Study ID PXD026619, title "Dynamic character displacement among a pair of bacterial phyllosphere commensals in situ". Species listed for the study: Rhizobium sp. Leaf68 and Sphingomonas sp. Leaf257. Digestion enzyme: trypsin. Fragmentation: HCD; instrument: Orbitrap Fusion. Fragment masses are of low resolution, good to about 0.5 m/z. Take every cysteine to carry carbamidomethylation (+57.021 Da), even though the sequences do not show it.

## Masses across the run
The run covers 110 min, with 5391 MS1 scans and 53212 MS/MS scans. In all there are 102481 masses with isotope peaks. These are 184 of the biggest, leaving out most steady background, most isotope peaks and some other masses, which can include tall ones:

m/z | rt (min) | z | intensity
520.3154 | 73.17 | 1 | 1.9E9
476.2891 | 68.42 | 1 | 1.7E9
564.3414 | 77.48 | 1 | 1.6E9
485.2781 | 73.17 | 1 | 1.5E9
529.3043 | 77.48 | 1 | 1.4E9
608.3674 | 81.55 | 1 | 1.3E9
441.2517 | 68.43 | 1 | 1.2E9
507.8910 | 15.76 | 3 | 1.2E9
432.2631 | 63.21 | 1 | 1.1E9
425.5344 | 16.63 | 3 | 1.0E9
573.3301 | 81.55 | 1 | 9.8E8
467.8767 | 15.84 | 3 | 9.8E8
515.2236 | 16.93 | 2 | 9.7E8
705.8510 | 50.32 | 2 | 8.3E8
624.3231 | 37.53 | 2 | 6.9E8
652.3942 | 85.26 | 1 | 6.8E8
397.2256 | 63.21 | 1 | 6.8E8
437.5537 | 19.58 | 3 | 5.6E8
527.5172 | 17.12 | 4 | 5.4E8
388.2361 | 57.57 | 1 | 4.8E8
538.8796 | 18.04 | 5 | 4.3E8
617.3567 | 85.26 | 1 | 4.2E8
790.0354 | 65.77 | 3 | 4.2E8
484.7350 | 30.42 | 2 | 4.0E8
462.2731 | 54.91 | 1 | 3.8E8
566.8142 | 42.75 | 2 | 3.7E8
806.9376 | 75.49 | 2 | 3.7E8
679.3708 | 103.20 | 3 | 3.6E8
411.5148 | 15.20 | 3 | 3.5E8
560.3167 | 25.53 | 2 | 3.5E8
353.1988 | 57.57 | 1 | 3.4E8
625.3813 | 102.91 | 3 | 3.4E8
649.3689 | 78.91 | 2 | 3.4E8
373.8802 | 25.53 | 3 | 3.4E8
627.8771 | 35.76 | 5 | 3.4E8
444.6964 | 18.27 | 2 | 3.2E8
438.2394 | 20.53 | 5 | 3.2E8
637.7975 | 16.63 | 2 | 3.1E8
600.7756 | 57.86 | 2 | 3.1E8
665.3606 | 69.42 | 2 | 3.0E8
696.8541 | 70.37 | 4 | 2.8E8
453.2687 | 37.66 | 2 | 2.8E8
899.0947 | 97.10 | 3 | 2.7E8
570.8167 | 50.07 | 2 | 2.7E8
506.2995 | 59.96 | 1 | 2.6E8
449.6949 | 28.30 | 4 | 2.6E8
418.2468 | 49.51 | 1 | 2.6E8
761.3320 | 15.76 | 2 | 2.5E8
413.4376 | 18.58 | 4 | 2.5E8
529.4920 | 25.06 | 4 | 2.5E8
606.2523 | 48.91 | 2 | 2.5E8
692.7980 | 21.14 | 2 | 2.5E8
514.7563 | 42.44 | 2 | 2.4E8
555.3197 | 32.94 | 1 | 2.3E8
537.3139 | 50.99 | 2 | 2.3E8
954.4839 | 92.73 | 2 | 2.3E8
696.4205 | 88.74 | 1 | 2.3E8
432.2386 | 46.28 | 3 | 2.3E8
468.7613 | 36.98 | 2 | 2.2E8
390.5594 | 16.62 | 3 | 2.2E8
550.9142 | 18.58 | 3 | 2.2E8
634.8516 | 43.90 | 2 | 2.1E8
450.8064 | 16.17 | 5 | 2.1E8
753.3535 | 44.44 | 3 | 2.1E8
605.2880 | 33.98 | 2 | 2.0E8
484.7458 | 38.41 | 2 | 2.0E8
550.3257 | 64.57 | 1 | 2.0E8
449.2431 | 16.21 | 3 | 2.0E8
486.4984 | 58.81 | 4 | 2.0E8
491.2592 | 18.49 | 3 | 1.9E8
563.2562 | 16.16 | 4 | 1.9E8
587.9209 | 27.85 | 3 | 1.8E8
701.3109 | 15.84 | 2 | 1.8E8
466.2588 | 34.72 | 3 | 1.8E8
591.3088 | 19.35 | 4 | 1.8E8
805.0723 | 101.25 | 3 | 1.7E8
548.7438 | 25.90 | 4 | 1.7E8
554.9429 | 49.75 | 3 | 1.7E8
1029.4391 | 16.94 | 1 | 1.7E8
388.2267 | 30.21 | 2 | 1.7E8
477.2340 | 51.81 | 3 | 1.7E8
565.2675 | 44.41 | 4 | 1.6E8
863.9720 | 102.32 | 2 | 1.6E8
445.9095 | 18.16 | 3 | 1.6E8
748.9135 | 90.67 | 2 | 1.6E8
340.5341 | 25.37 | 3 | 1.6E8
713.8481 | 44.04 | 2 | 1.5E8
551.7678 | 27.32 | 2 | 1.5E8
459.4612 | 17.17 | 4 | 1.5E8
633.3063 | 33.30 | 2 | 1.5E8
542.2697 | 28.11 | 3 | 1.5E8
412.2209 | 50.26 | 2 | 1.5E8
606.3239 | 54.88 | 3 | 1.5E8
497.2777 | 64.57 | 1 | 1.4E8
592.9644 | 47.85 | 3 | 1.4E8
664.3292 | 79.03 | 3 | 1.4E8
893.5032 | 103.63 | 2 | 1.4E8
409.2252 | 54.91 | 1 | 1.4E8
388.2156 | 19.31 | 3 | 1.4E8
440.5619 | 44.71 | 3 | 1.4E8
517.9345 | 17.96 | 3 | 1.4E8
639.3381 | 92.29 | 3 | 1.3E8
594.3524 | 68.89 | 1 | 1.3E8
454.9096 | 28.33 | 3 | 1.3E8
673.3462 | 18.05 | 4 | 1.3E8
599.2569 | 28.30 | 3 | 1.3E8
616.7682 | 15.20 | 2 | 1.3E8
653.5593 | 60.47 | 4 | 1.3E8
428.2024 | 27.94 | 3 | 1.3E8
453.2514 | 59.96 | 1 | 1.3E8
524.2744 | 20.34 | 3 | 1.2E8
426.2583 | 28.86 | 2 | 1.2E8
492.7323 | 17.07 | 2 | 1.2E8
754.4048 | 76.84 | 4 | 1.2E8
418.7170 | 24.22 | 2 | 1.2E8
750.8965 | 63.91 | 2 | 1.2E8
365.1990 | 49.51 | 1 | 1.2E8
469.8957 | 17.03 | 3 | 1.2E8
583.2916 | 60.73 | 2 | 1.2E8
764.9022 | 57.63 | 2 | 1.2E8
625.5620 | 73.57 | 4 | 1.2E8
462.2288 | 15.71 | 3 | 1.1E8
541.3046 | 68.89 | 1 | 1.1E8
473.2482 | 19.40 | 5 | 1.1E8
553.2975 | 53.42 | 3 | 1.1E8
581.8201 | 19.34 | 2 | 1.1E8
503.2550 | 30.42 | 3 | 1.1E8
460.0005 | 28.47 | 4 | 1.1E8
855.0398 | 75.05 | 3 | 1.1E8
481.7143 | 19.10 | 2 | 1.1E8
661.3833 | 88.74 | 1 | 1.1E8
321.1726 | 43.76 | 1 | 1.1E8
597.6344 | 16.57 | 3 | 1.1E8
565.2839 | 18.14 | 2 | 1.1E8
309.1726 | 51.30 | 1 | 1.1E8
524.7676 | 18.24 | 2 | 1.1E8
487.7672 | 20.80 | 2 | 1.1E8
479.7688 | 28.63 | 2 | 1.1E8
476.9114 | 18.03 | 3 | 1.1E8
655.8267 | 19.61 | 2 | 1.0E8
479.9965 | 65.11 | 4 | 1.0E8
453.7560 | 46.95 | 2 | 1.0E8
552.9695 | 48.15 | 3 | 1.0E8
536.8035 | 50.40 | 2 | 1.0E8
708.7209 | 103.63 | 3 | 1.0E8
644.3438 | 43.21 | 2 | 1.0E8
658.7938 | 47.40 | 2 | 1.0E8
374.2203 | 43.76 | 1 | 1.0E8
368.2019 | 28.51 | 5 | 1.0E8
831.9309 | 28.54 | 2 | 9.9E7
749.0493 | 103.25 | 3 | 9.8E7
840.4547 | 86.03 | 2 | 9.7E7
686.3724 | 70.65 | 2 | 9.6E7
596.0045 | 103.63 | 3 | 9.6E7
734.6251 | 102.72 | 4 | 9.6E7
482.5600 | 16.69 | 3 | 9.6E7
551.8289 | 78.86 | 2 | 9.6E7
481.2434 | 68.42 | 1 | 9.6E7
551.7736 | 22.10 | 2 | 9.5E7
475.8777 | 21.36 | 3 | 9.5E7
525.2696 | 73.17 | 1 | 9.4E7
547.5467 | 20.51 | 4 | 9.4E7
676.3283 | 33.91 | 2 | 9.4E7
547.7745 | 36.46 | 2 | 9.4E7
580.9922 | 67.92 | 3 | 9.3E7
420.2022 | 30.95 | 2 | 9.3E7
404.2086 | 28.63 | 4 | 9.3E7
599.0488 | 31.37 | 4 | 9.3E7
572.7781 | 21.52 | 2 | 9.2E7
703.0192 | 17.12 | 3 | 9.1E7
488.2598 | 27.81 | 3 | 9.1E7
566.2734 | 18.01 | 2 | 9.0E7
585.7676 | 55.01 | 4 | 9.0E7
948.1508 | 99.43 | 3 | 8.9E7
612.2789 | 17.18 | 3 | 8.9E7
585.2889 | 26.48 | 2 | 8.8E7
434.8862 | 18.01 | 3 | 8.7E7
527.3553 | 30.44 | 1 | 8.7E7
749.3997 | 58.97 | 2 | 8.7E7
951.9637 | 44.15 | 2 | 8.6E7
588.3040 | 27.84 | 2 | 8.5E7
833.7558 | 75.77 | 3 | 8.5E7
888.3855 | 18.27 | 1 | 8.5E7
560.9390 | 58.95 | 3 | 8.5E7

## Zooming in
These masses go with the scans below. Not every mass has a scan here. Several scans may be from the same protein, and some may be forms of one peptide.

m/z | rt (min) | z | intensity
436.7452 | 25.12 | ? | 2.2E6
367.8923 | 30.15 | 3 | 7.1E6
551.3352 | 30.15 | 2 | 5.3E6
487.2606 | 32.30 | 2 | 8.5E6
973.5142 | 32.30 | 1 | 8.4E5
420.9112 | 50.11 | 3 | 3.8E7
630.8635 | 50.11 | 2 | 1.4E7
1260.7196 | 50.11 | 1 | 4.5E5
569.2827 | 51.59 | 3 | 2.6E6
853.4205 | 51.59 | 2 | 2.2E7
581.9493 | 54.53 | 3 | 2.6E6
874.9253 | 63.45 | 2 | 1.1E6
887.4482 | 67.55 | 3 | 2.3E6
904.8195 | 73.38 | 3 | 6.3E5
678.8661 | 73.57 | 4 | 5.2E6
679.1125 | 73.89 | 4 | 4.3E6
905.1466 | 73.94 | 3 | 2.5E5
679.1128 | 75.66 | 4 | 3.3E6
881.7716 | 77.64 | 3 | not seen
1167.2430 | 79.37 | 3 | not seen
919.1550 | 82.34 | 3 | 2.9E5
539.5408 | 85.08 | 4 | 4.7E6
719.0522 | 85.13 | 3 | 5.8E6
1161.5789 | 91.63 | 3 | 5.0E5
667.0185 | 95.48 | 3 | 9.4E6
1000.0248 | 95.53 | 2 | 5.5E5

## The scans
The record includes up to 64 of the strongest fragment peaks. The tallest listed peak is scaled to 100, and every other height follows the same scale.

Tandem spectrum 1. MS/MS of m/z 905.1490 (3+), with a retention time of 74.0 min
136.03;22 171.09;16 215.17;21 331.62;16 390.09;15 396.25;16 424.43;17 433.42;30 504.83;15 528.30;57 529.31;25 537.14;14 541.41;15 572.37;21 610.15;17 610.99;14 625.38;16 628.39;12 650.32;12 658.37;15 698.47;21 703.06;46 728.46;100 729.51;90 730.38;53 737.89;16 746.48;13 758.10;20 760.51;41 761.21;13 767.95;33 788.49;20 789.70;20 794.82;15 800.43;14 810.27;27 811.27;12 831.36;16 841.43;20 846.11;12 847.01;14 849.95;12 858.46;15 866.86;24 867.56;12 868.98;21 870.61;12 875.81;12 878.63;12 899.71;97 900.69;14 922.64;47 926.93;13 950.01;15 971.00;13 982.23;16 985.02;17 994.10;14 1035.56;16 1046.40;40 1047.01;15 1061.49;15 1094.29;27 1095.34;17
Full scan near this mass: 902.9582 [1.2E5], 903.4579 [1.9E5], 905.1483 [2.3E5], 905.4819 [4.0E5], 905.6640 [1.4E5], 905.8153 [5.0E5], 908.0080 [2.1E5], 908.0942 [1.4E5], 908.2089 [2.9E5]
Fragment matches: 215.17 a2 | 390.09 y4 | 433.42 y9^2 | 528.30 b5 | 529.31 b5 iso1 | 625.38 b6 | 703.06 y16^2 | 728.46 y8 | 760.51 y17^2 | 767.95 y24^3 | 810.27 y18^2 | 866.86 y19^2 | 922.64 y10 | 1035.56 y11
Candidates, best first:
1. ELGLDPEKVNVN[Deamidated]GGAIALGHPIGASGAR - good, 85%
From: a variant or close relative of Acetyl-CoA C-acetyltransferase (HKX05_15655, A0A7Y7URX5, Sphingomonas sanguinis)

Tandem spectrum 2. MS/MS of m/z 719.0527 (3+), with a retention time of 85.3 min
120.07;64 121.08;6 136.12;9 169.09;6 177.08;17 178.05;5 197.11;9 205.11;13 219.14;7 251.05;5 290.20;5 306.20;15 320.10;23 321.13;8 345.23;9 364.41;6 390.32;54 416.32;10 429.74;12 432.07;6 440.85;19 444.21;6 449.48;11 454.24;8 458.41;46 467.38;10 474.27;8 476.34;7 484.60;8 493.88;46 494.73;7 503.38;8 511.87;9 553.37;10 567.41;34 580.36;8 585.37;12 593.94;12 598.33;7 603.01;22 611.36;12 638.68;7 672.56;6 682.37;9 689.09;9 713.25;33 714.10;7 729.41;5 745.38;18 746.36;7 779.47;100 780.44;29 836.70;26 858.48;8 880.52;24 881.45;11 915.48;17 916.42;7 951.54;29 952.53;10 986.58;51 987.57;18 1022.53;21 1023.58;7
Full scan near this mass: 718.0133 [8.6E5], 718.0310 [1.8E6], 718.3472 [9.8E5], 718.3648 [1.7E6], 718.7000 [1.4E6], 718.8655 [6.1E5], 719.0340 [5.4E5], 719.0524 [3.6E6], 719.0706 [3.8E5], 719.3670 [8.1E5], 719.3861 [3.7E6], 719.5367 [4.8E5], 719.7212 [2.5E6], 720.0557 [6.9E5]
Fragment matches: 120.07 imm F | 306.20 y5^2 | 345.23 y3 | 390.32 y7^2 | 429.74 b8^2 | 440.85 y8^2 | 454.24 b4 | 458.41 b9^2 | 474.27 y4 | 476.34 y9^2 | 493.88 b10^2 | 511.87 y10^2 | 567.41 b11^2 | 580.36 b6-H2O | 585.37 y11^2 | 593.94 b12-H2O^2 | 598.33 b6 | 603.01 b12^2 | 611.36 y5 | 682.37 y6 | 689.09 b14^2 | 713.25 prec-H2O^3 | 745.38 b7 | 746.36 b7 iso1 | 779.47 y7 | 780.44 y7 iso1 | 858.48 b8 | 880.52 y8 | 881.45 y8 iso1 | 915.48 b9 | 916.42 b9 iso1 | 951.54 y9 | 952.53 y9 iso1 | 986.58 b10 | 987.57 b10 iso1 | 1022.53 y10 | 1023.58 y10 iso1
Candidates, best first:
1. RTPVGSFLGAFAATPAHELGR - firm, 99%
From: Acetyl-CoA C-acetyltransferase (HKX05_15655, A0A7Y7URX5, Sphingomonas sanguinis)

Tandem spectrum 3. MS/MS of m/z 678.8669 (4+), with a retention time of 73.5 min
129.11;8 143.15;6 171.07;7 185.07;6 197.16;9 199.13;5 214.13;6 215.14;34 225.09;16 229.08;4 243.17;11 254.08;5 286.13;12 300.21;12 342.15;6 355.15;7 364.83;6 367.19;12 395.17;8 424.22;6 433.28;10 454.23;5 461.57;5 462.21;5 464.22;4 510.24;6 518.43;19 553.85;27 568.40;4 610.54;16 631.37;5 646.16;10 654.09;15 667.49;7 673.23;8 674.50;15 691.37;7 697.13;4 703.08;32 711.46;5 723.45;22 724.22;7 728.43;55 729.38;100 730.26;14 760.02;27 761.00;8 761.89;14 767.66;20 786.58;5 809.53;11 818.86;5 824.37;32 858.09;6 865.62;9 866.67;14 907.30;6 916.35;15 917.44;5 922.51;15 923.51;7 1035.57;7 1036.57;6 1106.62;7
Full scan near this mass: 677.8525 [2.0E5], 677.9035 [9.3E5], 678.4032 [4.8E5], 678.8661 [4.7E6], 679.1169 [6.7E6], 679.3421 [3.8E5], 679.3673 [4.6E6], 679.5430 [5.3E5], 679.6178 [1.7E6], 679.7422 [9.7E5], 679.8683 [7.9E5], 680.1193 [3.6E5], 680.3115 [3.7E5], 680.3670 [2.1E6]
Relative to scan 1, this peptide measures about 0.99 Da lighter. Shared peaks include that scan's y8, y9^2, y10, y11, y16^2, y17^2, y19^2 and y24^3.
Fragment matches: 215.14 a2 | 225.09 b2-H2O | 243.17 b2 | 286.13 y3-NH3 | 300.21 b3 | 364.83 y8^2 | 395.17 b4-H2O | 433.28 y9^2 | 510.24 b5-H2O | 518.43 y6 or y11^2 | 553.85 y12^2 | 610.54 y13^2 | 631.37 y7 | 646.16 y14^2 | 654.09 y21^3 | 703.08 y16^2 | 711.46 y8-NH3 | 728.43 y8 | 729.38 y23^3 | 760.02 y17^2 | 767.66 y24^3 | 809.53 y18^2 | 824.37 y26^3 | 865.62 y9 | 866.67 y19^2 | 916.35 y20^2 | 922.51 y10 | 923.51 y10 iso1 | 1035.57 y11 | 1106.62 y12
Candidates, best first:
1. ELGLDPEKVNVNGGAIALGHPIGASGAR - firm, 99%
From: a variant or close relative of Acetyl-CoA C-acetyltransferase (HKX05_15655, A0A7Y7URX5, Sphingomonas sanguinis)

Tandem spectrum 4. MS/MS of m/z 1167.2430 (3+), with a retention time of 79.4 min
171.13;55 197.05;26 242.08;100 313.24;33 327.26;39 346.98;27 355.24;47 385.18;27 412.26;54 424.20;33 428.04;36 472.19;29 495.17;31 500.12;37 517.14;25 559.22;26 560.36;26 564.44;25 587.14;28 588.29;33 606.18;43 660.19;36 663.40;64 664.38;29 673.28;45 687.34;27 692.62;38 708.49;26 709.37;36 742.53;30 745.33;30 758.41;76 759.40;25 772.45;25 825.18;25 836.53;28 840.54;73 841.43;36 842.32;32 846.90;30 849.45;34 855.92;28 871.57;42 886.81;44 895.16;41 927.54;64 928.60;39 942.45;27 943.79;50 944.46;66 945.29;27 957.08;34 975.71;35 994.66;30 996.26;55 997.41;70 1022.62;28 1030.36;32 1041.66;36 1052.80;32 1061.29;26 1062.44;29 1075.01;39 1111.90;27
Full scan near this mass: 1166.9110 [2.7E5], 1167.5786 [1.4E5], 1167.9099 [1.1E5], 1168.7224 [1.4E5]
Fragment matches: 171.13 b2 | 242.08 b3 | 355.24 b4 | 412.26 b5 | 517.14 y4-H2O | 559.22 b6 | 564.44 y10^2 | 606.18 y5 | 687.34 b7 | 758.41 b8 | 759.40 b8 iso1 | 840.54 y7 | 841.43 y7 iso1 | 871.57 b9 | 927.54 y8 | 928.60 y8 iso1 | 942.45 b10 | 943.79 y18^2 | 1022.62 y9-H2O
Candidates, best first:
1. AVALGM[Oxidation]QAIANGDATIVVAGGQESMSLSPHAQTMR with an M+1 precursor - fair, 75%
2. AVALGM[Oxidation]QAIAN[Deamidated]GDATIVVAGGQESMSLSPHAQTMR - speculative, 5%
3. AVALGM[Oxidation]QAIANGDATIVVAGGQ[Deamidated]ESMSLSPHAQTMR - speculative, 5%
From: Acetyl-CoA C-acetyltransferase (HKX05_15655, A0A7Y7URX5, Sphingomonas sanguinis)

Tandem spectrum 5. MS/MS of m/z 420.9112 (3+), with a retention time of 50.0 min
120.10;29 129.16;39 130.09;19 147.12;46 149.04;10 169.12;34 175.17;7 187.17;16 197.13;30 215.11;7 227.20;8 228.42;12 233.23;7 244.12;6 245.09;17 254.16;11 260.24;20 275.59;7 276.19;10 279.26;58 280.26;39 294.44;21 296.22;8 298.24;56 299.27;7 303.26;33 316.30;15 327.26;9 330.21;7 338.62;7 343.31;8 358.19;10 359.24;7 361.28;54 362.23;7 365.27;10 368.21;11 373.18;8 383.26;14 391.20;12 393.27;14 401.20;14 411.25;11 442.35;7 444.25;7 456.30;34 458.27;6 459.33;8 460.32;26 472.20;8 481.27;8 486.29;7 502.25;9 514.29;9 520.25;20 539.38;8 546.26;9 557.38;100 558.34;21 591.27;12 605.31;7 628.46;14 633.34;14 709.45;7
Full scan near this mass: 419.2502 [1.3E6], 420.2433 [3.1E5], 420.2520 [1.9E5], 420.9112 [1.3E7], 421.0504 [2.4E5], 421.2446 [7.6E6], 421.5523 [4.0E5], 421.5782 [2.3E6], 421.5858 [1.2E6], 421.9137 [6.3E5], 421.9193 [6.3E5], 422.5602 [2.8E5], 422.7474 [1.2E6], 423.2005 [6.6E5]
Fragment matches: 120.10 imm F | 129.16 y1-H2O | 147.12 y1 | 260.24 y2 | 276.19 b2 | 279.26 y5^2 | 361.28 y3 | 373.18 b3-H2O | 391.20 b3 | 401.20 b7^2 | 460.32 y4 | 502.25 b4-H2O | 520.25 b4 | 539.38 y5-H2O | 557.38 y5 or y10^2 | 628.46 y6 | 633.34 b5
Candidates, best first:
1. FKDEIAPVTIK - firm, 99%
From: Acetyl-CoA C-acetyltransferase (HKX05_15655, A0A7Y7URX5, Sphingomonas sanguinis)

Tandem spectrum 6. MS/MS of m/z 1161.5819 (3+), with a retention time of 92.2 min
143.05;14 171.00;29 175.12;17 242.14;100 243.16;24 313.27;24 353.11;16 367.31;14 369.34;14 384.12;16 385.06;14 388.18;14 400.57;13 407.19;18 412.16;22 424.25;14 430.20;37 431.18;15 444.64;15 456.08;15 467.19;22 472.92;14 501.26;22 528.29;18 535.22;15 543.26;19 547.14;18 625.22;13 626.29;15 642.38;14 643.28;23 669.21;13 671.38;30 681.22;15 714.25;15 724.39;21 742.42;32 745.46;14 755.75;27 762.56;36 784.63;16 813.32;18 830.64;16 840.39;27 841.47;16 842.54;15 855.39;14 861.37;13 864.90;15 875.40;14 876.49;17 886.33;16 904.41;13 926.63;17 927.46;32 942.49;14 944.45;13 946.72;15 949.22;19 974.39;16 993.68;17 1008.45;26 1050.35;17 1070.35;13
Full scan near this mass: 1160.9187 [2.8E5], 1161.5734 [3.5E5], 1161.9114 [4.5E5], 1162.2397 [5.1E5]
Fragment matches: 143.05 a2 | 171.00 b2 | 175.12 y1 | 242.14 b3 | 407.19 y3 | 412.16 b5 | 535.22 y4 | 543.26 b6 | 671.38 b7 | 724.39 b8-H2O | 742.42 b8 | 840.39 y7 | 841.47 y7 iso1 | 855.39 b9 | 926.63 b10 | 927.46 y8 | 944.45 y18^2 | 993.68 y19^2 | 1050.35 y20^2
Candidates, best first:
1. AVALGMQAIANGDATIVVAGGQESMSLSPHAQTMR - firm, 99%
From: Acetyl-CoA C-acetyltransferase (HKX05_15655, A0A7Y7URX5, Sphingomonas sanguinis)

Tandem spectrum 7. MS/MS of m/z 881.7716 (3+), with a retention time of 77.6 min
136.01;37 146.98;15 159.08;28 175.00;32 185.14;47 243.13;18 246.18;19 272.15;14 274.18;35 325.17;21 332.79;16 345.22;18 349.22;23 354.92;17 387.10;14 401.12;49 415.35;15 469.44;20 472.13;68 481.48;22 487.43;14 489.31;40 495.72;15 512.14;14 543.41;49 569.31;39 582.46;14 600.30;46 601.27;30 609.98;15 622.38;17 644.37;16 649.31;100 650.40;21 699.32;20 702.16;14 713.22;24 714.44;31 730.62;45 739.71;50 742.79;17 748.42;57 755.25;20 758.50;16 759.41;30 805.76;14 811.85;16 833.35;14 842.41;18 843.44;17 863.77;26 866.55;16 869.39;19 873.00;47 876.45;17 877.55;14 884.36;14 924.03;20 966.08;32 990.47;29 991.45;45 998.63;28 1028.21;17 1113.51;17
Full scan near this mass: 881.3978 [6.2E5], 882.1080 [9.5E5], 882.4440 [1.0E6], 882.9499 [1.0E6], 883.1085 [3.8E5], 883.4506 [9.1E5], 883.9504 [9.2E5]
Fragment matches: 136.01 imm Y | 175.00 y1 | 325.17 y6^2 | 345.22 y3 | 401.12 b4 | 472.13 b5 | 489.31 y5 | 495.72 y9^2 | 543.41 b6 | 600.30 b7 | 649.31 y6 | 650.40 y6 iso1 | 713.22 b8 | 739.71 y14^2 | 748.42 y7 | 876.45 y8 | 884.36 b18^2 | 966.08 y18^2 | 990.47 y9
Candidates, best first:
1. [Gln->pyro-Glu]-QASMAAGIPKEVPAYGVNQVCGSGLR - firm, 99%
From: Acetyl-CoA C-acetyltransferase (HKX05_15655, A0A7Y7URX5, Sphingomonas sanguinis)

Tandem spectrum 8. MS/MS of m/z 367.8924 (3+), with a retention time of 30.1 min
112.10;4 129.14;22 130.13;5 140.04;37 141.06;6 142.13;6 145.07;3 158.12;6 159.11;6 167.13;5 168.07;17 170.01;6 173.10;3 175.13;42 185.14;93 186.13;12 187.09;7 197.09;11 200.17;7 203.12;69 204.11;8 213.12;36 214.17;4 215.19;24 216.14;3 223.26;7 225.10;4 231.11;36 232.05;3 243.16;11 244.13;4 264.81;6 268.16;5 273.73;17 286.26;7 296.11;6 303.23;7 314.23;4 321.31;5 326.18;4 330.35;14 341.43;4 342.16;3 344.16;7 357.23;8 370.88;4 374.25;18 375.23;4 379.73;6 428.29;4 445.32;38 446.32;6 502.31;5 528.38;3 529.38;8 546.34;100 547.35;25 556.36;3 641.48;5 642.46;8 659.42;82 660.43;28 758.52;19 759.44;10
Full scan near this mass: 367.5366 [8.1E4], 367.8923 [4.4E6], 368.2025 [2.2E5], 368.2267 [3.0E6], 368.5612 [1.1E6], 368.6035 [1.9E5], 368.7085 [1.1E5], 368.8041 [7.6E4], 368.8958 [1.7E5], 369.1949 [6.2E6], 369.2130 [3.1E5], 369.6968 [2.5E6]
Fragment matches: 158.12 y1-NH3 | 175.13 y1 | 203.12 a2 | 213.12 b2-H2O | 231.11 b2 | 273.73 y5^2 | 303.23 y2 | 326.18 b3-H2O | 330.35 y6^2 | 344.16 b3 | 357.23 y3-NH3 | 374.25 y3 | 375.23 y3 iso1 | 379.73 y7^2 | 445.32 y4 | 446.32 y4 iso1 | 546.34 y5 | 547.35 y5 iso1 | 556.36 b5 | 659.42 y6 | 660.43 y6 iso1 | 758.52 y7 | 759.44 y7 iso1
Candidates, best first:
1. TEIVITAAKR - firm, 99%
From: Acetyl-CoA C-acetyltransferase (HKX05_15655, A0A7Y7URX5, Sphingomonas sanguinis)

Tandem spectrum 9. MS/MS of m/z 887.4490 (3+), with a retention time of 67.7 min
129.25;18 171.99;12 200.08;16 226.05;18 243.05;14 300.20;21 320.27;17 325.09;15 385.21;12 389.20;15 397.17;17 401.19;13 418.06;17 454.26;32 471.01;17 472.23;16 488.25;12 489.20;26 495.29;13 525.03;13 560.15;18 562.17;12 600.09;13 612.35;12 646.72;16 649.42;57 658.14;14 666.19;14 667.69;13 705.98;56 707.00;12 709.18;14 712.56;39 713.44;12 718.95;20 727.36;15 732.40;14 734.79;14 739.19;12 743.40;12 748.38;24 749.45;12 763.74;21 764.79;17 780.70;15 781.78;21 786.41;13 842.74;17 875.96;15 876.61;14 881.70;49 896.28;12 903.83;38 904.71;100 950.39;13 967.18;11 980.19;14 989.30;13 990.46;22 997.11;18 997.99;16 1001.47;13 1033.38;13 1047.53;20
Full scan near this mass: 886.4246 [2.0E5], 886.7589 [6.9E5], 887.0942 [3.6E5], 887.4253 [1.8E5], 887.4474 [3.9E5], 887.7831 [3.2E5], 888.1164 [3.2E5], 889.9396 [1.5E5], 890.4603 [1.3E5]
Relative to scan 7, the neutral mass is about 17.03 Da heavier. Recurring here: scan 7's y6, y7, y8 and y9. Moved by the same mass: scan 7's b4 to 418.06, b6 to 560.15.
Fragment matches: 171.99 a2 | 200.08 b2 | 401.19 b4-NH3 | 418.06 b4 | 489.20 y5 or b5 | 560.15 b6 | 649.42 y6 | 748.38 y7 | 749.45 y7 iso1 | 786.41 b16^2 | 876.61 y8 | 881.70 prec-H2O^3 | 990.46 y9
Candidates, best first:
1. QASMAAGIPKEVPAYGVNQVCGSGLR - good, 90%
From: Acetyl-CoA C-acetyltransferase (HKX05_15655, A0A7Y7URX5, Sphingomonas sanguinis)

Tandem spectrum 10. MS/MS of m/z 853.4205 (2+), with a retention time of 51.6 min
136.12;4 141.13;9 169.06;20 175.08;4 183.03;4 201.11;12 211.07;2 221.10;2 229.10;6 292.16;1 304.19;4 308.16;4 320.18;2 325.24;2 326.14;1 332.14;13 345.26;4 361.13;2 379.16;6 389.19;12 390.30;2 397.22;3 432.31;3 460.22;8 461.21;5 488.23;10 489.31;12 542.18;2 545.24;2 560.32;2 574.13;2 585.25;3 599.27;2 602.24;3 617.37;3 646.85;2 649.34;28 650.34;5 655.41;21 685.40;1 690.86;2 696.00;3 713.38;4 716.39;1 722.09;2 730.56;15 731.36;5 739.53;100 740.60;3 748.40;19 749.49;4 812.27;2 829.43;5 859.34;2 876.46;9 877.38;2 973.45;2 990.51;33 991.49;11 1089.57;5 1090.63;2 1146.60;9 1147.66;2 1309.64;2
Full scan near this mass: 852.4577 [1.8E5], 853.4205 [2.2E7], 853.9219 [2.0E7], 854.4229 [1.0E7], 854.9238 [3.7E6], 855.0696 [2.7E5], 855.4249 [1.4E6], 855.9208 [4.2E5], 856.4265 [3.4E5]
Against scan 9, this peptide measures about 954.50 Da lighter. The peaks in common include scan 9's y6, y7, y8 and y9.
Fragment matches: 136.12 imm Y | 175.08 y1 | 201.11 a2 | 211.07 b2-H2O | 229.10 b2 | 308.16 b3-H2O | 345.26 y3 | 379.16 b4-H2O | 397.22 b4 | 432.31 y4 | 489.31 y5 | 560.32 b5 | 599.27 b6-H2O | 617.37 b6 | 649.34 y6 | 650.34 y6 iso1 | 655.41 y12^2 | 690.86 y13^2 | 716.39 b7 | 730.56 y14-H2O^2 | 739.53 y14^2 | 748.40 y7 | 749.49 y7 iso1 | 859.34 y8-NH3 | 876.46 y8 | 877.38 y8 iso1 | 973.45 y9-NH3 | 990.51 y9 | 991.49 y9 iso1 | 1089.57 y10 | 1090.63 y10 iso1 | 1146.60 y11 | 1147.66 y11 iso1
Candidates, best first:
1. EVPAYGVNQVCGSGLR - firm, 99%
From: Acetyl-CoA C-acetyltransferase (HKX05_15655, A0A7Y7URX5, Sphingomonas sanguinis)

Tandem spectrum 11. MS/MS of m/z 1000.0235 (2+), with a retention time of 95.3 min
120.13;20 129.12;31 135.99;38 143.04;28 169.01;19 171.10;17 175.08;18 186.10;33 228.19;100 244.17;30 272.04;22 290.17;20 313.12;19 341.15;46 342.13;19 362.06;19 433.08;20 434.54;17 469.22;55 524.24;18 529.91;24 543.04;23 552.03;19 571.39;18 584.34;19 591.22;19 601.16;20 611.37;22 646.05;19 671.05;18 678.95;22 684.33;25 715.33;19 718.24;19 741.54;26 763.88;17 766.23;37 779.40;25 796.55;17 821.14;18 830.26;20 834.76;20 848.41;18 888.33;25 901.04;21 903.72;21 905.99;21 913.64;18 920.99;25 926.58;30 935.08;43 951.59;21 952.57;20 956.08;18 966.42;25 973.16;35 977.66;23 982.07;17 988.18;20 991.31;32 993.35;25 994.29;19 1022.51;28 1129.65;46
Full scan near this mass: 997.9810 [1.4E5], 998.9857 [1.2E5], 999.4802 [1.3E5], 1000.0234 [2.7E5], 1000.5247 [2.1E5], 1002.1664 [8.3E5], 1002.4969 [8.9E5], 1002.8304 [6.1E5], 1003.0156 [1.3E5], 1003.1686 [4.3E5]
Against scan 2, the neutral mass is about 156.10 Da lighter. The peaks in common include scan 2's y5, y7, y9 and y10. Shifted by that mass: scan 2's b10 to 830.26 (b9 here).
Fragment matches: 120.13 imm F | 171.10 a2 | 175.08 y1 | 571.39 b6-H2O | 611.37 y5 | 684.33 b7-H2O | 779.40 y7 | 830.26 b9 | 901.04 y18^2 | 951.59 y9 | 977.66 b10 | 991.31 prec-H2O^2 | 1022.51 y10
Candidates, best first:
1. TPVGSFLGAFAATPAHELGR - good, 90%
From: Acetyl-CoA C-acetyltransferase (HKX05_15655, A0A7Y7URX5, Sphingomonas sanguinis)

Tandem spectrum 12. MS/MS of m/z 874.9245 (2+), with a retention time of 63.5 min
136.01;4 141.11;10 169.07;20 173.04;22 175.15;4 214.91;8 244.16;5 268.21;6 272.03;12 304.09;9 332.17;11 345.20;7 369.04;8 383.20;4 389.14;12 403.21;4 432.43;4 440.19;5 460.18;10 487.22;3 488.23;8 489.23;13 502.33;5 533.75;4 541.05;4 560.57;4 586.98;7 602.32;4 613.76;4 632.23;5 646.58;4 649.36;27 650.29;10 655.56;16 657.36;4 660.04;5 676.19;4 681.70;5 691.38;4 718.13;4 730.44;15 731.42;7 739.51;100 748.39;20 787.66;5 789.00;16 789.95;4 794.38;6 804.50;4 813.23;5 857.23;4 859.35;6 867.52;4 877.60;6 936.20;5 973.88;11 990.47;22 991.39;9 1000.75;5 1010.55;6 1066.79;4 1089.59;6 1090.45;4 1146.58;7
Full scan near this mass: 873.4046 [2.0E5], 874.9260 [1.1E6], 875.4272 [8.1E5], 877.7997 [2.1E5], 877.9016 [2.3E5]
Compared with scan 10, the neutral mass is about 43.01 Da heavier. The peaks in common include that scan's y5, y6, y7, y9, y10, y11, y12^2 and y14^2. Moved by the same mass: scan 10's b2 to 272.03, b4 to 440.19.
Fragment matches: 136.01 imm Y | 173.04 b1 | 175.15 y1 | 244.16 a2 | 272.03 b2 | 345.20 y3 | 369.04 b3 | 440.19 b4 | 489.23 y5 | 649.36 y6 | 650.29 y6 iso1 | 655.56 y12^2 | 730.44 y7-H2O or y14-H2O^2 | 739.51 y14^2 | 748.39 y7 | 789.00 y15^2 | 859.35 y8-NH3 | 990.47 y9 | 991.39 y9 iso1 | 1089.59 y10 | 1090.45 y10 iso1 | 1146.58 y11
Candidates, best first:
1. [Carbamyl]-EVPAYGVNQVCGSGLR - good, 90%
From: Acetyl-CoA C-acetyltransferase (HKX05_15655, A0A7Y7URX5, Sphingomonas sanguinis)

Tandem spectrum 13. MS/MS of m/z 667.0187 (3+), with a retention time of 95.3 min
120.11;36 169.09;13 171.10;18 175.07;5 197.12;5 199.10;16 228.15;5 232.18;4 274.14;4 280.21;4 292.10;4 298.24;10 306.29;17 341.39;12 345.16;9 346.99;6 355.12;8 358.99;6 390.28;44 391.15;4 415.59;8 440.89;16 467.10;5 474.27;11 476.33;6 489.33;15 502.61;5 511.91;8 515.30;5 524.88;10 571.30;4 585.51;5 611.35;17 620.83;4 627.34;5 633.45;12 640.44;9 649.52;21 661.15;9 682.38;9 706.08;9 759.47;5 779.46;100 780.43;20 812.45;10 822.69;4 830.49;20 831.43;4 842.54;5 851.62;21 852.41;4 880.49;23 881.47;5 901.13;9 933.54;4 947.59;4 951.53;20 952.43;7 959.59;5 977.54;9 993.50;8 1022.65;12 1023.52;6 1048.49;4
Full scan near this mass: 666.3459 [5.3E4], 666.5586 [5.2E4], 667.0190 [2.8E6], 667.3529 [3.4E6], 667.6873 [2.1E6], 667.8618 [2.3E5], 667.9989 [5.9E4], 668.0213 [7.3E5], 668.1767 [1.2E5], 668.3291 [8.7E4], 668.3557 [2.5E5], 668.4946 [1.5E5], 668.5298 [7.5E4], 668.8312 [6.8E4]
Same neutral mass as scan 11, at another charge and at about the same time. Shared peaks include that scan's b9, b10, y1, y5, y7, y9, y10 and y18^2.
Fragment matches: 120.11 imm F | 171.10 a2 | 175.07 y1 | 199.10 b2 | 232.18 y2 | 280.21 b3-H2O | 298.24 b3 | 306.29 y5^2 | 345.16 y3 | 355.12 b4 | 390.28 y7^2 | 440.89 y8^2 | 474.27 y4 | 476.33 y9^2 | 489.33 b10^2 | 511.91 y10^2 | 524.88 b11^2 | 571.30 b6-H2O | 585.51 y11^2 | 611.35 y5 | 620.83 y12^2 | 633.45 y19^3 | 640.44 y13-H2O^2 | 649.52 y13^2 | 661.15 prec-H2O^3 | 682.38 y6 | 706.08 y14^2 | 759.47 b8 | 779.46 y7 | 780.43 y7 iso1 | 812.45 b9-H2O | 830.49 b9 | 831.43 b9 iso1 | 842.54 y17-H2O^2 | 851.62 y17^2 | 880.49 y8 | 881.47 y8 iso1 | 901.13 y18^2 | 933.54 y9-H2O | 951.53 y9 | 952.43 y9 iso1 | 959.59 b10-H2O | 977.54 b10 | 1022.65 y10 | 1023.52 y10 iso1 | 1048.49 b11
Candidates, best first:
1. TPVGSFLGAFAATPAHELGR - firm, 99%
From: Acetyl-CoA C-acetyltransferase (HKX05_15655, A0A7Y7URX5, Sphingomonas sanguinis)

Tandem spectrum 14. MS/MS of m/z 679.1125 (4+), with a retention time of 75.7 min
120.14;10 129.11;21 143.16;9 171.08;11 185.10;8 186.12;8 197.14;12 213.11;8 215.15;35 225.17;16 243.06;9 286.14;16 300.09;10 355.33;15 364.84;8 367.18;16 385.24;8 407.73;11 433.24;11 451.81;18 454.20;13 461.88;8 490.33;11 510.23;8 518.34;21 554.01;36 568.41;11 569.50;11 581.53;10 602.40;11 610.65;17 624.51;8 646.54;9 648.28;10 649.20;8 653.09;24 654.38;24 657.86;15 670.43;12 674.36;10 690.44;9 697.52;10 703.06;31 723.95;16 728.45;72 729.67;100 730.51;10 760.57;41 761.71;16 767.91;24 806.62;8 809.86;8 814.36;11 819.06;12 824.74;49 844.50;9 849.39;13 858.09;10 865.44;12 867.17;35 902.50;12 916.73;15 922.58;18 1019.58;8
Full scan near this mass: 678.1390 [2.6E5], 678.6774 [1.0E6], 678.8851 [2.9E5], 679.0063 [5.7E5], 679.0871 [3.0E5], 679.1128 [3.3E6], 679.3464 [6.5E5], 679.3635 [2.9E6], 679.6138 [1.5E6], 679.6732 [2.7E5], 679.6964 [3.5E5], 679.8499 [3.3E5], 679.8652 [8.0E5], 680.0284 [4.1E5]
Same neutral mass as scan 1, in a different charge state, but 2 min later. Recurring here: scan 1's y8, y10, y16^2, y17^2, y18^2 and y19^2.
Fragment matches: 215.15 a2 | 225.17 b2-H2O | 243.06 b2 | 300.09 b3 | 364.84 y8^2 | 385.24 a4 | 461.88 y10^2 | 510.23 b5-H2O | 518.34 y6 | 554.01 y12^2 | 654.38 y21^3 | 674.36 y15^2 | 703.06 y16^2 | 728.45 y8 | 729.67 y23^3 | 760.57 y17^2 | 809.86 y18^2 | 824.74 y26^3 | 865.44 y9 | 867.17 y19^2 | 922.58 y10
Candidates, best first:
1. ELGLDPEKVNVN[Deamidated]GGAIALGHPIGASGAR - good, 95%
From: a variant or close relative of Acetyl-CoA C-acetyltransferase (HKX05_15655, A0A7Y7URX5, Sphingomonas sanguinis)

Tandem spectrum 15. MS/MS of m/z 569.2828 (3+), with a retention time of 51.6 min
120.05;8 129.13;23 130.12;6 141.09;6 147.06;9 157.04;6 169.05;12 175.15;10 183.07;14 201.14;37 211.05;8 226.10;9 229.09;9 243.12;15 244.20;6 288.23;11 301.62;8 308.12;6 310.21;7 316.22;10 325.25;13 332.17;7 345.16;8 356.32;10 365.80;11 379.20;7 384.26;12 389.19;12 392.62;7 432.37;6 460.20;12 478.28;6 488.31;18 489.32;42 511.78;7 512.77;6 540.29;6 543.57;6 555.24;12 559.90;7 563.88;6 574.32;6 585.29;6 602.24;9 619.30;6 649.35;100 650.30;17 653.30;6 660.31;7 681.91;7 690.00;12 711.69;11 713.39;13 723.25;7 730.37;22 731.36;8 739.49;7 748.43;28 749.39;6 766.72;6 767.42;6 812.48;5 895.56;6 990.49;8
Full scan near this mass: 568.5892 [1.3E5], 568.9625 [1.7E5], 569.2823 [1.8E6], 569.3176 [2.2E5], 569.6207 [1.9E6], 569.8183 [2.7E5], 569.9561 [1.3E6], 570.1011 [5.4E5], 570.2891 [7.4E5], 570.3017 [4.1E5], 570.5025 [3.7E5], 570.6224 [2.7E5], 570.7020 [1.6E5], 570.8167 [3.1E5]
The same neutral mass as scan 10, at another charge and at about the same time. Recurring here: that scan's y1, y3, y4, y5, y6, y7, y9 and y14^2.
Fragment matches: 175.15 y1 | 201.14 a2 | 211.05 b2-H2O | 229.09 b2 | 288.23 y2 | 308.12 b3-H2O | 325.25 y6^2 | 345.16 y3 | 379.20 b4-H2O | 432.37 y4 | 489.32 y5 | 649.35 y6 | 650.30 y6 iso1 | 730.37 y7-H2O or y14-H2O^2 | 739.49 y14^2 | 748.43 y7 | 749.39 y7 iso1 | 812.48 b8-H2O | 990.49 y9
Candidates, best first:
1. EVPAYGVNQVCGSGLR - firm, 99%
From: Acetyl-CoA C-acetyltransferase (HKX05_15655, A0A7Y7URX5, Sphingomonas sanguinis)

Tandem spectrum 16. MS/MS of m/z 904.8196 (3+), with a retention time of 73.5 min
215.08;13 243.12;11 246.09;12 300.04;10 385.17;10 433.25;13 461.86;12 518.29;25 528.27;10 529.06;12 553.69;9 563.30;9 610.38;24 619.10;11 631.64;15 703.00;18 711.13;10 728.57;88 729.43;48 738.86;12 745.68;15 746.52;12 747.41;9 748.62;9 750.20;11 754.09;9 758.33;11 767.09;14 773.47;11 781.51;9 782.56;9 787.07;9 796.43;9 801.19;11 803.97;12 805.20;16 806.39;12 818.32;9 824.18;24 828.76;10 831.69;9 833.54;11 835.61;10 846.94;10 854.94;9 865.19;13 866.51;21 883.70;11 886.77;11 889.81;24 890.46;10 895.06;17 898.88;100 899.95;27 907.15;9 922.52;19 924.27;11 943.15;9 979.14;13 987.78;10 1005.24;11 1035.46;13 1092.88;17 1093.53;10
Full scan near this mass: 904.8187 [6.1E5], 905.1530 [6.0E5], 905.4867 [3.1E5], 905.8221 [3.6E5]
Same neutral mass as scan 3, at another charge and at about the same time. Recurring here: that scan's b2, b3, y8, y10, y11 and y19^2.
Fragment matches: 215.08 a2 | 243.12 b2 | 246.09 y2 | 300.04 b3 | 518.29 y6 | 528.27 b5 | 703.00 y16^2 or b14-H2O^2 | 728.57 y8 | 729.43 y8 iso1 | 803.97 b16^2 | 866.51 y19^2 | 898.88 prec-H2O^3 | 922.52 y10 | 1035.46 y11
Candidates, best first:
1. ELGLDPEKVNVNGGAIALGHPIGASGAR - firm, 99%
From: a variant or close relative of Acetyl-CoA C-acetyltransferase (HKX05_15655, A0A7Y7URX5, Sphingomonas sanguinis)

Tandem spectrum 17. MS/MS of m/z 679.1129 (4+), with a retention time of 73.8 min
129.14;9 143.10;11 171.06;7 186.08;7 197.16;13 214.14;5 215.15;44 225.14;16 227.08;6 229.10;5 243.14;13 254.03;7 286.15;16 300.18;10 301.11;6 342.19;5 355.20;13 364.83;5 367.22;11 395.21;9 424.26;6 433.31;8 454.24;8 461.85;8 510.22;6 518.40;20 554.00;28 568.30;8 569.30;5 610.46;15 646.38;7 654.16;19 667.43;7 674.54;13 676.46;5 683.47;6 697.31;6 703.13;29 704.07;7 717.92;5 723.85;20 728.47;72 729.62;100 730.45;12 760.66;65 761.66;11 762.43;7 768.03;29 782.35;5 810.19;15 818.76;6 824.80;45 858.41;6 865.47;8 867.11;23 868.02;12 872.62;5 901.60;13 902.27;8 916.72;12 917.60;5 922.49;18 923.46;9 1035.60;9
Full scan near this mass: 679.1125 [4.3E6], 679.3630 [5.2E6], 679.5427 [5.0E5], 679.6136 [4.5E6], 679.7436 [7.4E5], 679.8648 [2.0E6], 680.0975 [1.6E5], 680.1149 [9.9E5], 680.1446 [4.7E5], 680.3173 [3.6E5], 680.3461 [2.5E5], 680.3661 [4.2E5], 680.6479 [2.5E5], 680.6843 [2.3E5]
Same precursor as scan 14, but 2 min earlier. Shared peaks include that scan's y15^2, y16^2, y17^2, y18^2, y19^2, y21^3, y23^3 and y26^3.
Fragment matches: 215.15 a2 | 225.14 b2-H2O | 229.10 y2-NH3 | 243.14 b2 | 286.15 y3-NH3 | 300.18 b3 | 364.83 y8^2 | 395.21 b4-H2O | 461.85 y10^2 | 510.22 b5-H2O | 518.40 y6 or y11^2 | 554.00 y12^2 | 610.46 y13^2 | 654.16 y21^3 | 674.54 y15^2 | 697.31 y22^3 | 703.13 y16^2 | 728.47 y8 | 729.62 y23^3 | 760.66 y17^2 | 768.03 y24^3 | 810.19 y18^2 | 824.80 y26^3 | 865.47 y9 | 867.11 y19^2 | 916.72 y20^2 | 922.49 y10 | 923.46 y10 iso1 | 1035.60 y11
Candidates, best first:
1. ELGLDPEKVNVN[Deamidated]GGAIALGHPIGASGAR - good, 85%
From: a variant or close relative of Acetyl-CoA C-acetyltransferase (HKX05_15655, A0A7Y7URX5, Sphingomonas sanguinis)

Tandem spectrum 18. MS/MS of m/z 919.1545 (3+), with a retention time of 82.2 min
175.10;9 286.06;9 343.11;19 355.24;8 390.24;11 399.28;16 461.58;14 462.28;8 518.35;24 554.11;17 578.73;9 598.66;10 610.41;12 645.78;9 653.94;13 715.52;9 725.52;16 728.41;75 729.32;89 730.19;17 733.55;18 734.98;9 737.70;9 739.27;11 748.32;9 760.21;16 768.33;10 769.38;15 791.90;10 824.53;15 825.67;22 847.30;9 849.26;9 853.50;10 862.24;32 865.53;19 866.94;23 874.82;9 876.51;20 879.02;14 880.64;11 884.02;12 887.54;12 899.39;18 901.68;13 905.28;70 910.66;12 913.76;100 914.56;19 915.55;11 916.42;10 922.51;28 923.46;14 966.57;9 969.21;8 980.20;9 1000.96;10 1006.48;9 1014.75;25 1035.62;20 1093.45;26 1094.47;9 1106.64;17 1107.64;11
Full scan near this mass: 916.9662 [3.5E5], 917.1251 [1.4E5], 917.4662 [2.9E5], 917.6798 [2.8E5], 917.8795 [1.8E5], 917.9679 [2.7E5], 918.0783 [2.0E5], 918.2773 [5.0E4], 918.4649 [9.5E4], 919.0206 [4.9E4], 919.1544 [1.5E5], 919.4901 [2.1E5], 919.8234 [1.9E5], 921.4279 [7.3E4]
Relative to scan 3, the neutral mass is about 43.00 Da heavier. The peaks in common include scan 3's y8, y9, y10, y11, y12 and y23^3. Shifted by that mass: scan 3's b3 to 343.11.
Fragment matches: 175.10 y1 | 343.11 b3 | 390.24 y4 | 518.35 y6 or y11^2 | 728.41 y8 | 729.32 y23^3 | 733.55 b14^2 | 769.38 a7 or b15^2 | 825.67 b16^2 | 862.24 y27^3 | 865.53 y9 | 922.51 y10 | 923.46 y10 iso1 | 980.20 y21^2 | 1014.75 b20^2 | 1035.62 y11 | 1093.45 y23^2 | 1106.64 y12 | 1107.64 y12 iso1
Candidates, best first:
1. [Carbamyl]-ELGLDPEKVNVNGGAIALGHPIGASGAR - fair, 80%
From: a variant or close relative of Acetyl-CoA C-acetyltransferase (HKX05_15655, A0A7Y7URX5, Sphingomonas sanguinis), if the peptide is right

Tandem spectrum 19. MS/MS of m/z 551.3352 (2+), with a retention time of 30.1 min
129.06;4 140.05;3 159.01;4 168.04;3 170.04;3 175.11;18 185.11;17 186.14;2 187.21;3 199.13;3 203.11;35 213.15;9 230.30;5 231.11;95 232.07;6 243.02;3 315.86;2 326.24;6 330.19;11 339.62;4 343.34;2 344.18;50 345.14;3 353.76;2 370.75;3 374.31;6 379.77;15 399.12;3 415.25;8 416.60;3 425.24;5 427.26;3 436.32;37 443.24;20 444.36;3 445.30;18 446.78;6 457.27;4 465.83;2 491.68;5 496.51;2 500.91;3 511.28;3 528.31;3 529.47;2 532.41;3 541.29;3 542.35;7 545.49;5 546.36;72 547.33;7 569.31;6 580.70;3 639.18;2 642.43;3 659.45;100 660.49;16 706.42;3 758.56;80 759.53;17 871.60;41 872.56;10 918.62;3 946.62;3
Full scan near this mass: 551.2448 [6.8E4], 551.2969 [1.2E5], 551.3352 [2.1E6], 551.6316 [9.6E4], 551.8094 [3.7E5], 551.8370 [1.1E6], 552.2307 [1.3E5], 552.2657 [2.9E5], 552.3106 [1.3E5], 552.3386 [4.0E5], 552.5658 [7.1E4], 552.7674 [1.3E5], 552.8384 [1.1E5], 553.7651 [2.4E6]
The same neutral mass as scan 8, at another charge and at about the same time. Recurring here: that scan's y1, y3, y4, y5, y6, y6^2, y7 and y7^2.
Fragment matches: 175.11 y1 | 203.11 a2 | 213.15 b2-H2O | 231.11 b2 | 326.24 b3-H2O | 330.19 y6^2 | 344.18 b3 | 374.31 y3 | 379.77 y7^2 | 415.25 a4 | 425.24 b4-H2O | 436.32 y8^2 | 443.24 b4 | 444.36 b4 iso1 | 445.30 y4 | 542.35 prec-H2O^2 | 546.36 y5 | 547.33 y5 iso1 | 642.43 y6-NH3 | 659.45 y6 | 660.49 y6 iso1 | 758.56 y7 | 759.53 y7 iso1 | 871.60 y8 | 872.56 y8 iso1
Candidates, best first:
1. TEIVITAAKR - firm, 99%
From: Acetyl-CoA C-acetyltransferase (HKX05_15655, A0A7Y7URX5, Sphingomonas sanguinis)

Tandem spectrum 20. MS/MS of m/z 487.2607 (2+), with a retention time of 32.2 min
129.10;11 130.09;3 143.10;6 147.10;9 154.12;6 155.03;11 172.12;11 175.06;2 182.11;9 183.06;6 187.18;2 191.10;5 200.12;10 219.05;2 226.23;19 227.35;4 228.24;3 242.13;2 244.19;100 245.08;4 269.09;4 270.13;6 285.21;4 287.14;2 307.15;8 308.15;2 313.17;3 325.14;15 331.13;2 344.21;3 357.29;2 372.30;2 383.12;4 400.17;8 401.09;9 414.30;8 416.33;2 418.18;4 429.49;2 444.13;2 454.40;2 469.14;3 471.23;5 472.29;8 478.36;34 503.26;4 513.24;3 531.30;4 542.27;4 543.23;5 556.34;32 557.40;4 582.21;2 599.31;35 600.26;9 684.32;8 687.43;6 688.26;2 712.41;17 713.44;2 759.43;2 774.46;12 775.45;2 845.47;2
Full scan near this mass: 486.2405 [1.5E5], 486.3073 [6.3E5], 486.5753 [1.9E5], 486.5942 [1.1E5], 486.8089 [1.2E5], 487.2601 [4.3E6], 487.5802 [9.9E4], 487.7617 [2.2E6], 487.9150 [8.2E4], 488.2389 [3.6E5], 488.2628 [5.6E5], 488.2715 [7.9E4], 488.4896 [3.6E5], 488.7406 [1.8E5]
Fragment matches: 129.10 y1-H2O | 147.10 y1 | 172.12 a2 | 182.11 b2-H2O | 200.12 b2 | 226.23 y2-H2O | 244.19 y2 | 269.09 b3-H2O | 270.13 b3-NH3 | 287.14 b3 | 344.21 y7^2 | 357.29 y3 | 400.17 b4-H2O | 401.09 b4-NH3 | 414.30 y4 | 418.18 b4 | 471.23 b5-H2O | 472.29 b5-NH3 | 478.36 prec-H2O^2 | 542.27 b6-H2O | 543.23 b6-NH3 | 556.34 y6 | 557.40 y6 iso1 | 599.31 b7-H2O | 687.43 y7 | 688.26 y7 iso1 | 712.41 b8-H2O | 774.46 y8 | 775.45 y8 iso1 | 845.47 y9
Candidates, best first:
1. QASMAAGIPK - firm, 99%
From: Acetyl-CoA C-acetyltransferase (HKX05_15655, A0A7Y7URX5, Sphingomonas sanguinis)

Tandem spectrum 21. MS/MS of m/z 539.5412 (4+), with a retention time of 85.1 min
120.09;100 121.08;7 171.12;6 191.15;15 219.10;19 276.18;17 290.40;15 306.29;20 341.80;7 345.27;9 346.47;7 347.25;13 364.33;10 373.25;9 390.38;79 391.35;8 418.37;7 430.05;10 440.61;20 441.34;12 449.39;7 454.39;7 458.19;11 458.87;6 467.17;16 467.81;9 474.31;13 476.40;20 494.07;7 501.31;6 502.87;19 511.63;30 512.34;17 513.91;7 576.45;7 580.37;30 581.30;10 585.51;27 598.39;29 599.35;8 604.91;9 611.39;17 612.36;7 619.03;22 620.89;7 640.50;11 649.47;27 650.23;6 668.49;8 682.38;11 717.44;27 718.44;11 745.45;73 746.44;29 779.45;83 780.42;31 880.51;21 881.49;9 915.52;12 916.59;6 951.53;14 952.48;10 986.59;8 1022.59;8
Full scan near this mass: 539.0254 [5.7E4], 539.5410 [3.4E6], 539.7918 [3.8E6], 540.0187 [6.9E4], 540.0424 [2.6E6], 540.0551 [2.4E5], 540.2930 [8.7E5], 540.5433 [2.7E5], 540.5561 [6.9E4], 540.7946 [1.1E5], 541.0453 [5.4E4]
Same neutral mass as scan 2, at another charge and at about the same time. Recurring here: that scan's y6, y7, y7^2, y8, y9, y9^2, y10 and y11^2.
Fragment matches: 120.09 imm F | 306.29 y5^2 | 345.27 y3 | 373.25 b7^2 | 390.38 y7^2 | 430.05 b8^2 | 454.39 b4 | 474.31 y4 | 476.40 y9^2 | 494.07 b10^2 | 502.87 y10-H2O^2 | 576.45 y11-H2O^2 | 580.37 b6-H2O | 581.30 b6-H2O iso1 | 585.51 y11^2 | 598.39 b6 | 599.35 b6 iso1 | 611.39 y5 | 612.36 y5 iso1 | 620.89 y12^2 | 640.50 y13-H2O^2 | 649.47 y13^2 | 682.38 y6 | 717.44 a7 | 745.45 b7 | 746.44 b7 iso1 | 779.45 y7 | 780.42 y7 iso1 | 880.51 y8 | 881.49 y8 iso1 | 915.52 b9 | 916.59 b9 iso1 | 951.53 y9 | 952.48 y9 iso1 | 986.59 b10 | 1022.59 y10
Candidates, best first:
1. RTPVGSFLGAFAATPAHELGR - firm, 99%
From: Acetyl-CoA C-acetyltransferase (HKX05_15655, A0A7Y7URX5, Sphingomonas sanguinis)

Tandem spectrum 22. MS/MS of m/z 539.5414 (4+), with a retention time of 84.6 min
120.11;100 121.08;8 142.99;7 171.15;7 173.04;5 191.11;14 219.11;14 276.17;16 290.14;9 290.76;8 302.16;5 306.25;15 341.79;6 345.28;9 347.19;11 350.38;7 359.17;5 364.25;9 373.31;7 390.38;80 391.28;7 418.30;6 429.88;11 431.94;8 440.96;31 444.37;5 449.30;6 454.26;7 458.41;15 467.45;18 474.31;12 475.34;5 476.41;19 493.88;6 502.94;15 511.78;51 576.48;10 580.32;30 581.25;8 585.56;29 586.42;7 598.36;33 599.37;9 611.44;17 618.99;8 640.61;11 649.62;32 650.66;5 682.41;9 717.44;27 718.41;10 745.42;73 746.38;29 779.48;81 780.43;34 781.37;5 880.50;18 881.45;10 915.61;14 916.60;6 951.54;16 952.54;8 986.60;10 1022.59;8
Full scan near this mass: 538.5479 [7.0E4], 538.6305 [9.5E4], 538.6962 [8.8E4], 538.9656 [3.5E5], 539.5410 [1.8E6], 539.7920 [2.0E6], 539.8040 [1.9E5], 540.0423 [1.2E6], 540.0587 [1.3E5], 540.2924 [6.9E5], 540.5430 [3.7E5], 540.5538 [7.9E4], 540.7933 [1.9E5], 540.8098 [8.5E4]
The same neutral mass as scan 2, in a different charge state. Recurring here: that scan's y7^2, y8, y8^2, y9, y9^2, y10, y10^2 and y11^2.
Fragment matches: 120.11 imm F | 306.25 y5^2 | 345.28 y3 | 373.31 b7^2 | 390.38 y7^2 | 429.88 b8^2 | 440.96 y8^2 | 454.26 b4 | 458.41 b9^2 | 474.31 y4 | 475.34 y4 iso1 | 476.41 y9^2 | 493.88 b10^2 | 502.94 y10-H2O^2 | 511.78 y10^2 | 576.48 y11-H2O^2 | 580.32 b6-H2O | 581.25 b6-H2O iso1 | 585.56 y11^2 | 598.36 b6 | 599.37 b6 iso1 | 611.44 y5 | 640.61 y13-H2O^2 | 649.62 y13^2 | 682.41 y6 | 717.44 a7 | 745.42 b7 | 746.38 b7 iso1 | 779.48 y7 | 780.43 y7 iso1 | 880.50 y8 | 881.45 y8 iso1 | 915.61 b9 | 916.60 b9 iso1 | 951.54 y9 | 952.54 y9 iso1 | 986.60 b10 | 1022.59 y10
Candidates, best first:
1. RTPVGSFLGAFAATPAHELGR - firm, 99%
From: Acetyl-CoA C-acetyltransferase (HKX05_15655, A0A7Y7URX5, Sphingomonas sanguinis)

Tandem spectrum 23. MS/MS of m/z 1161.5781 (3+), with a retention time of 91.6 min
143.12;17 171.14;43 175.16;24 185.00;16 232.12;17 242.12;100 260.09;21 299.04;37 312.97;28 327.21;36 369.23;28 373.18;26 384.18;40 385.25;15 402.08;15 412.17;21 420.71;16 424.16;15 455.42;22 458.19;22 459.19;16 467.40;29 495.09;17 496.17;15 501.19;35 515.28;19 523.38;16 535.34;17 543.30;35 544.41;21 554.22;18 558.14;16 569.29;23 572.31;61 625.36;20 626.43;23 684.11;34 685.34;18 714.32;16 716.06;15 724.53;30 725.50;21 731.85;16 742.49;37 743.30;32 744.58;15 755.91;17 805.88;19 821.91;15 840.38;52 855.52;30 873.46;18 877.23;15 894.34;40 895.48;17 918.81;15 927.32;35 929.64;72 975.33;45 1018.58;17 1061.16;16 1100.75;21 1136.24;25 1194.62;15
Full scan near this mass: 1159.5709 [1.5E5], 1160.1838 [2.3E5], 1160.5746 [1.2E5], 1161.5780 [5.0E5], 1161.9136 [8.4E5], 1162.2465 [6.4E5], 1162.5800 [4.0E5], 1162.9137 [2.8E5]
The same precursor as scan 6. Recurring here: scan 6's b5, b6, b8, b9, y1, y4, y7 and y8.
Fragment matches: 143.12 a2 | 171.14 b2 | 175.16 y1 | 242.12 b3 | 412.17 b5 | 420.71 y7^2 | 515.28 a6 | 535.34 y4 | 543.30 b6 | 742.49 b8 | 840.38 y7 | 855.52 b9 | 894.34 y17^2 | 927.32 y8 | 1100.75 y21^2 | 1136.24 y22^2 | 1194.62 b13-H2O
Candidates, best first:
1. AVALGMQAIANGDATIVVAGGQESMSLSPHAQTMR - good, 90%
From: Acetyl-CoA C-acetyltransferase (HKX05_15655, A0A7Y7URX5, Sphingomonas sanguinis)

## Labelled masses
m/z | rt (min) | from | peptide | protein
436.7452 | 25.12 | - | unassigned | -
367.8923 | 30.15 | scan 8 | TEIVITAAKR | Acetyl-CoA C-acetyltransferase (A0A7Y7URX5)
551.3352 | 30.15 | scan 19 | TEIVITAAKR | Acetyl-CoA C-acetyltransferase (A0A7Y7URX5)
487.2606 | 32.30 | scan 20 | QASMAAGIPK | Acetyl-CoA C-acetyltransferase (A0A7Y7URX5)
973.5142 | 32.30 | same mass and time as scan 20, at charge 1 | QASMAAGIPK | Acetyl-CoA C-acetyltransferase (A0A7Y7URX5)
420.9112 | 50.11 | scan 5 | FKDEIAPVTIK | Acetyl-CoA C-acetyltransferase (A0A7Y7URX5)
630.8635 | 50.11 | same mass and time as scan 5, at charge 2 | FKDEIAPVTIK | Acetyl-CoA C-acetyltransferase (A0A7Y7URX5)
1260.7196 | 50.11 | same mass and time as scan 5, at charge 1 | FKDEIAPVTIK | Acetyl-CoA C-acetyltransferase (A0A7Y7URX5)
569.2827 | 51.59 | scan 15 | EVPAYGVNQVCGSGLR | Acetyl-CoA C-acetyltransferase (A0A7Y7URX5)
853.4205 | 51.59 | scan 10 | EVPAYGVNQVCGSGLR | Acetyl-CoA C-acetyltransferase (A0A7Y7URX5)
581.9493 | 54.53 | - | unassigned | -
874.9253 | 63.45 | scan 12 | [Carbamyl]-EVPAYGVNQVCGSGLR | Acetyl-CoA C-acetyltransferase (A0A7Y7URX5)
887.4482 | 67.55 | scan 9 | QASMAAGIPKEVPAYGVNQVCGSGLR | Acetyl-CoA C-acetyltransferase (A0A7Y7URX5)
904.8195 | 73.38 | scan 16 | ELGLDPEKVNVNGGAIALGHPIGASGAR | a variant or close relative of Acetyl-CoA C-acetyltransferase (A0A7Y7URX5)
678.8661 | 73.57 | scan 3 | ELGLDPEKVNVNGGAIALGHPIGASGAR | a variant or close relative of Acetyl-CoA C-acetyltransferase (A0A7Y7URX5)
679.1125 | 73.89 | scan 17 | ELGLDPEKVNVN[Deamidated]GGAIALGHPIGASGAR | a variant or close relative of Acetyl-CoA C-acetyltransferase (A0A7Y7URX5)
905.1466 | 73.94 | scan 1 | ELGLDPEKVNVN[Deamidated]GGAIALGHPIGASGAR | a variant or close relative of Acetyl-CoA C-acetyltransferase (A0A7Y7URX5)
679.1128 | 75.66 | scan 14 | ELGLDPEKVNVN[Deamidated]GGAIALGHPIGASGAR | a variant or close relative of Acetyl-CoA C-acetyltransferase (A0A7Y7URX5)
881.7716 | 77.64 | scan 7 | [Gln->pyro-Glu]-QASMAAGIPKEVPAYGVNQVCGSGLR | Acetyl-CoA C-acetyltransferase (A0A7Y7URX5)
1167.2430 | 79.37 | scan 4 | AVALGM[Oxidation]QAIANGDATIVVAGGQESMSLSPHAQTMR with an M+1 precursor (modification uncertain) | Acetyl-CoA C-acetyltransferase (A0A7Y7URX5)
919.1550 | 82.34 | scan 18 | [Carbamyl]-ELGLDPEKVNVNGGAIALGHPIGASGAR (uncertain) | a variant or close relative of Acetyl-CoA C-acetyltransferase (A0A7Y7URX5), if the peptide is right
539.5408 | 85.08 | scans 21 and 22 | RTPVGSFLGAFAATPAHELGR | Acetyl-CoA C-acetyltransferase (A0A7Y7URX5)
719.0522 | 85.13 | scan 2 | RTPVGSFLGAFAATPAHELGR | Acetyl-CoA C-acetyltransferase (A0A7Y7URX5)
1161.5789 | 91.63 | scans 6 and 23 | AVALGMQAIANGDATIVVAGGQESMSLSPHAQTMR | Acetyl-CoA C-acetyltransferase (A0A7Y7URX5)
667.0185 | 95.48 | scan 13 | TPVGSFLGAFAATPAHELGR | Acetyl-CoA C-acetyltransferase (A0A7Y7URX5)
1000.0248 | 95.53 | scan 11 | TPVGSFLGAFAATPAHELGR | Acetyl-CoA C-acetyltransferase (A0A7Y7URX5)

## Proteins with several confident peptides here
- Scans 1, 2, 3, 4, 5, 6, 7, 8, 9, 10, 11, 12, 13, 14, 15, 16, 17, 19, 20, 21, 22 and 23: 9 peptides of Acetyl-CoA C-acetyltransferase (HKX05_15655, A0A7Y7URX5, Sphingomonas sanguinis) or of its close relatives. Scan 18 may belong here too.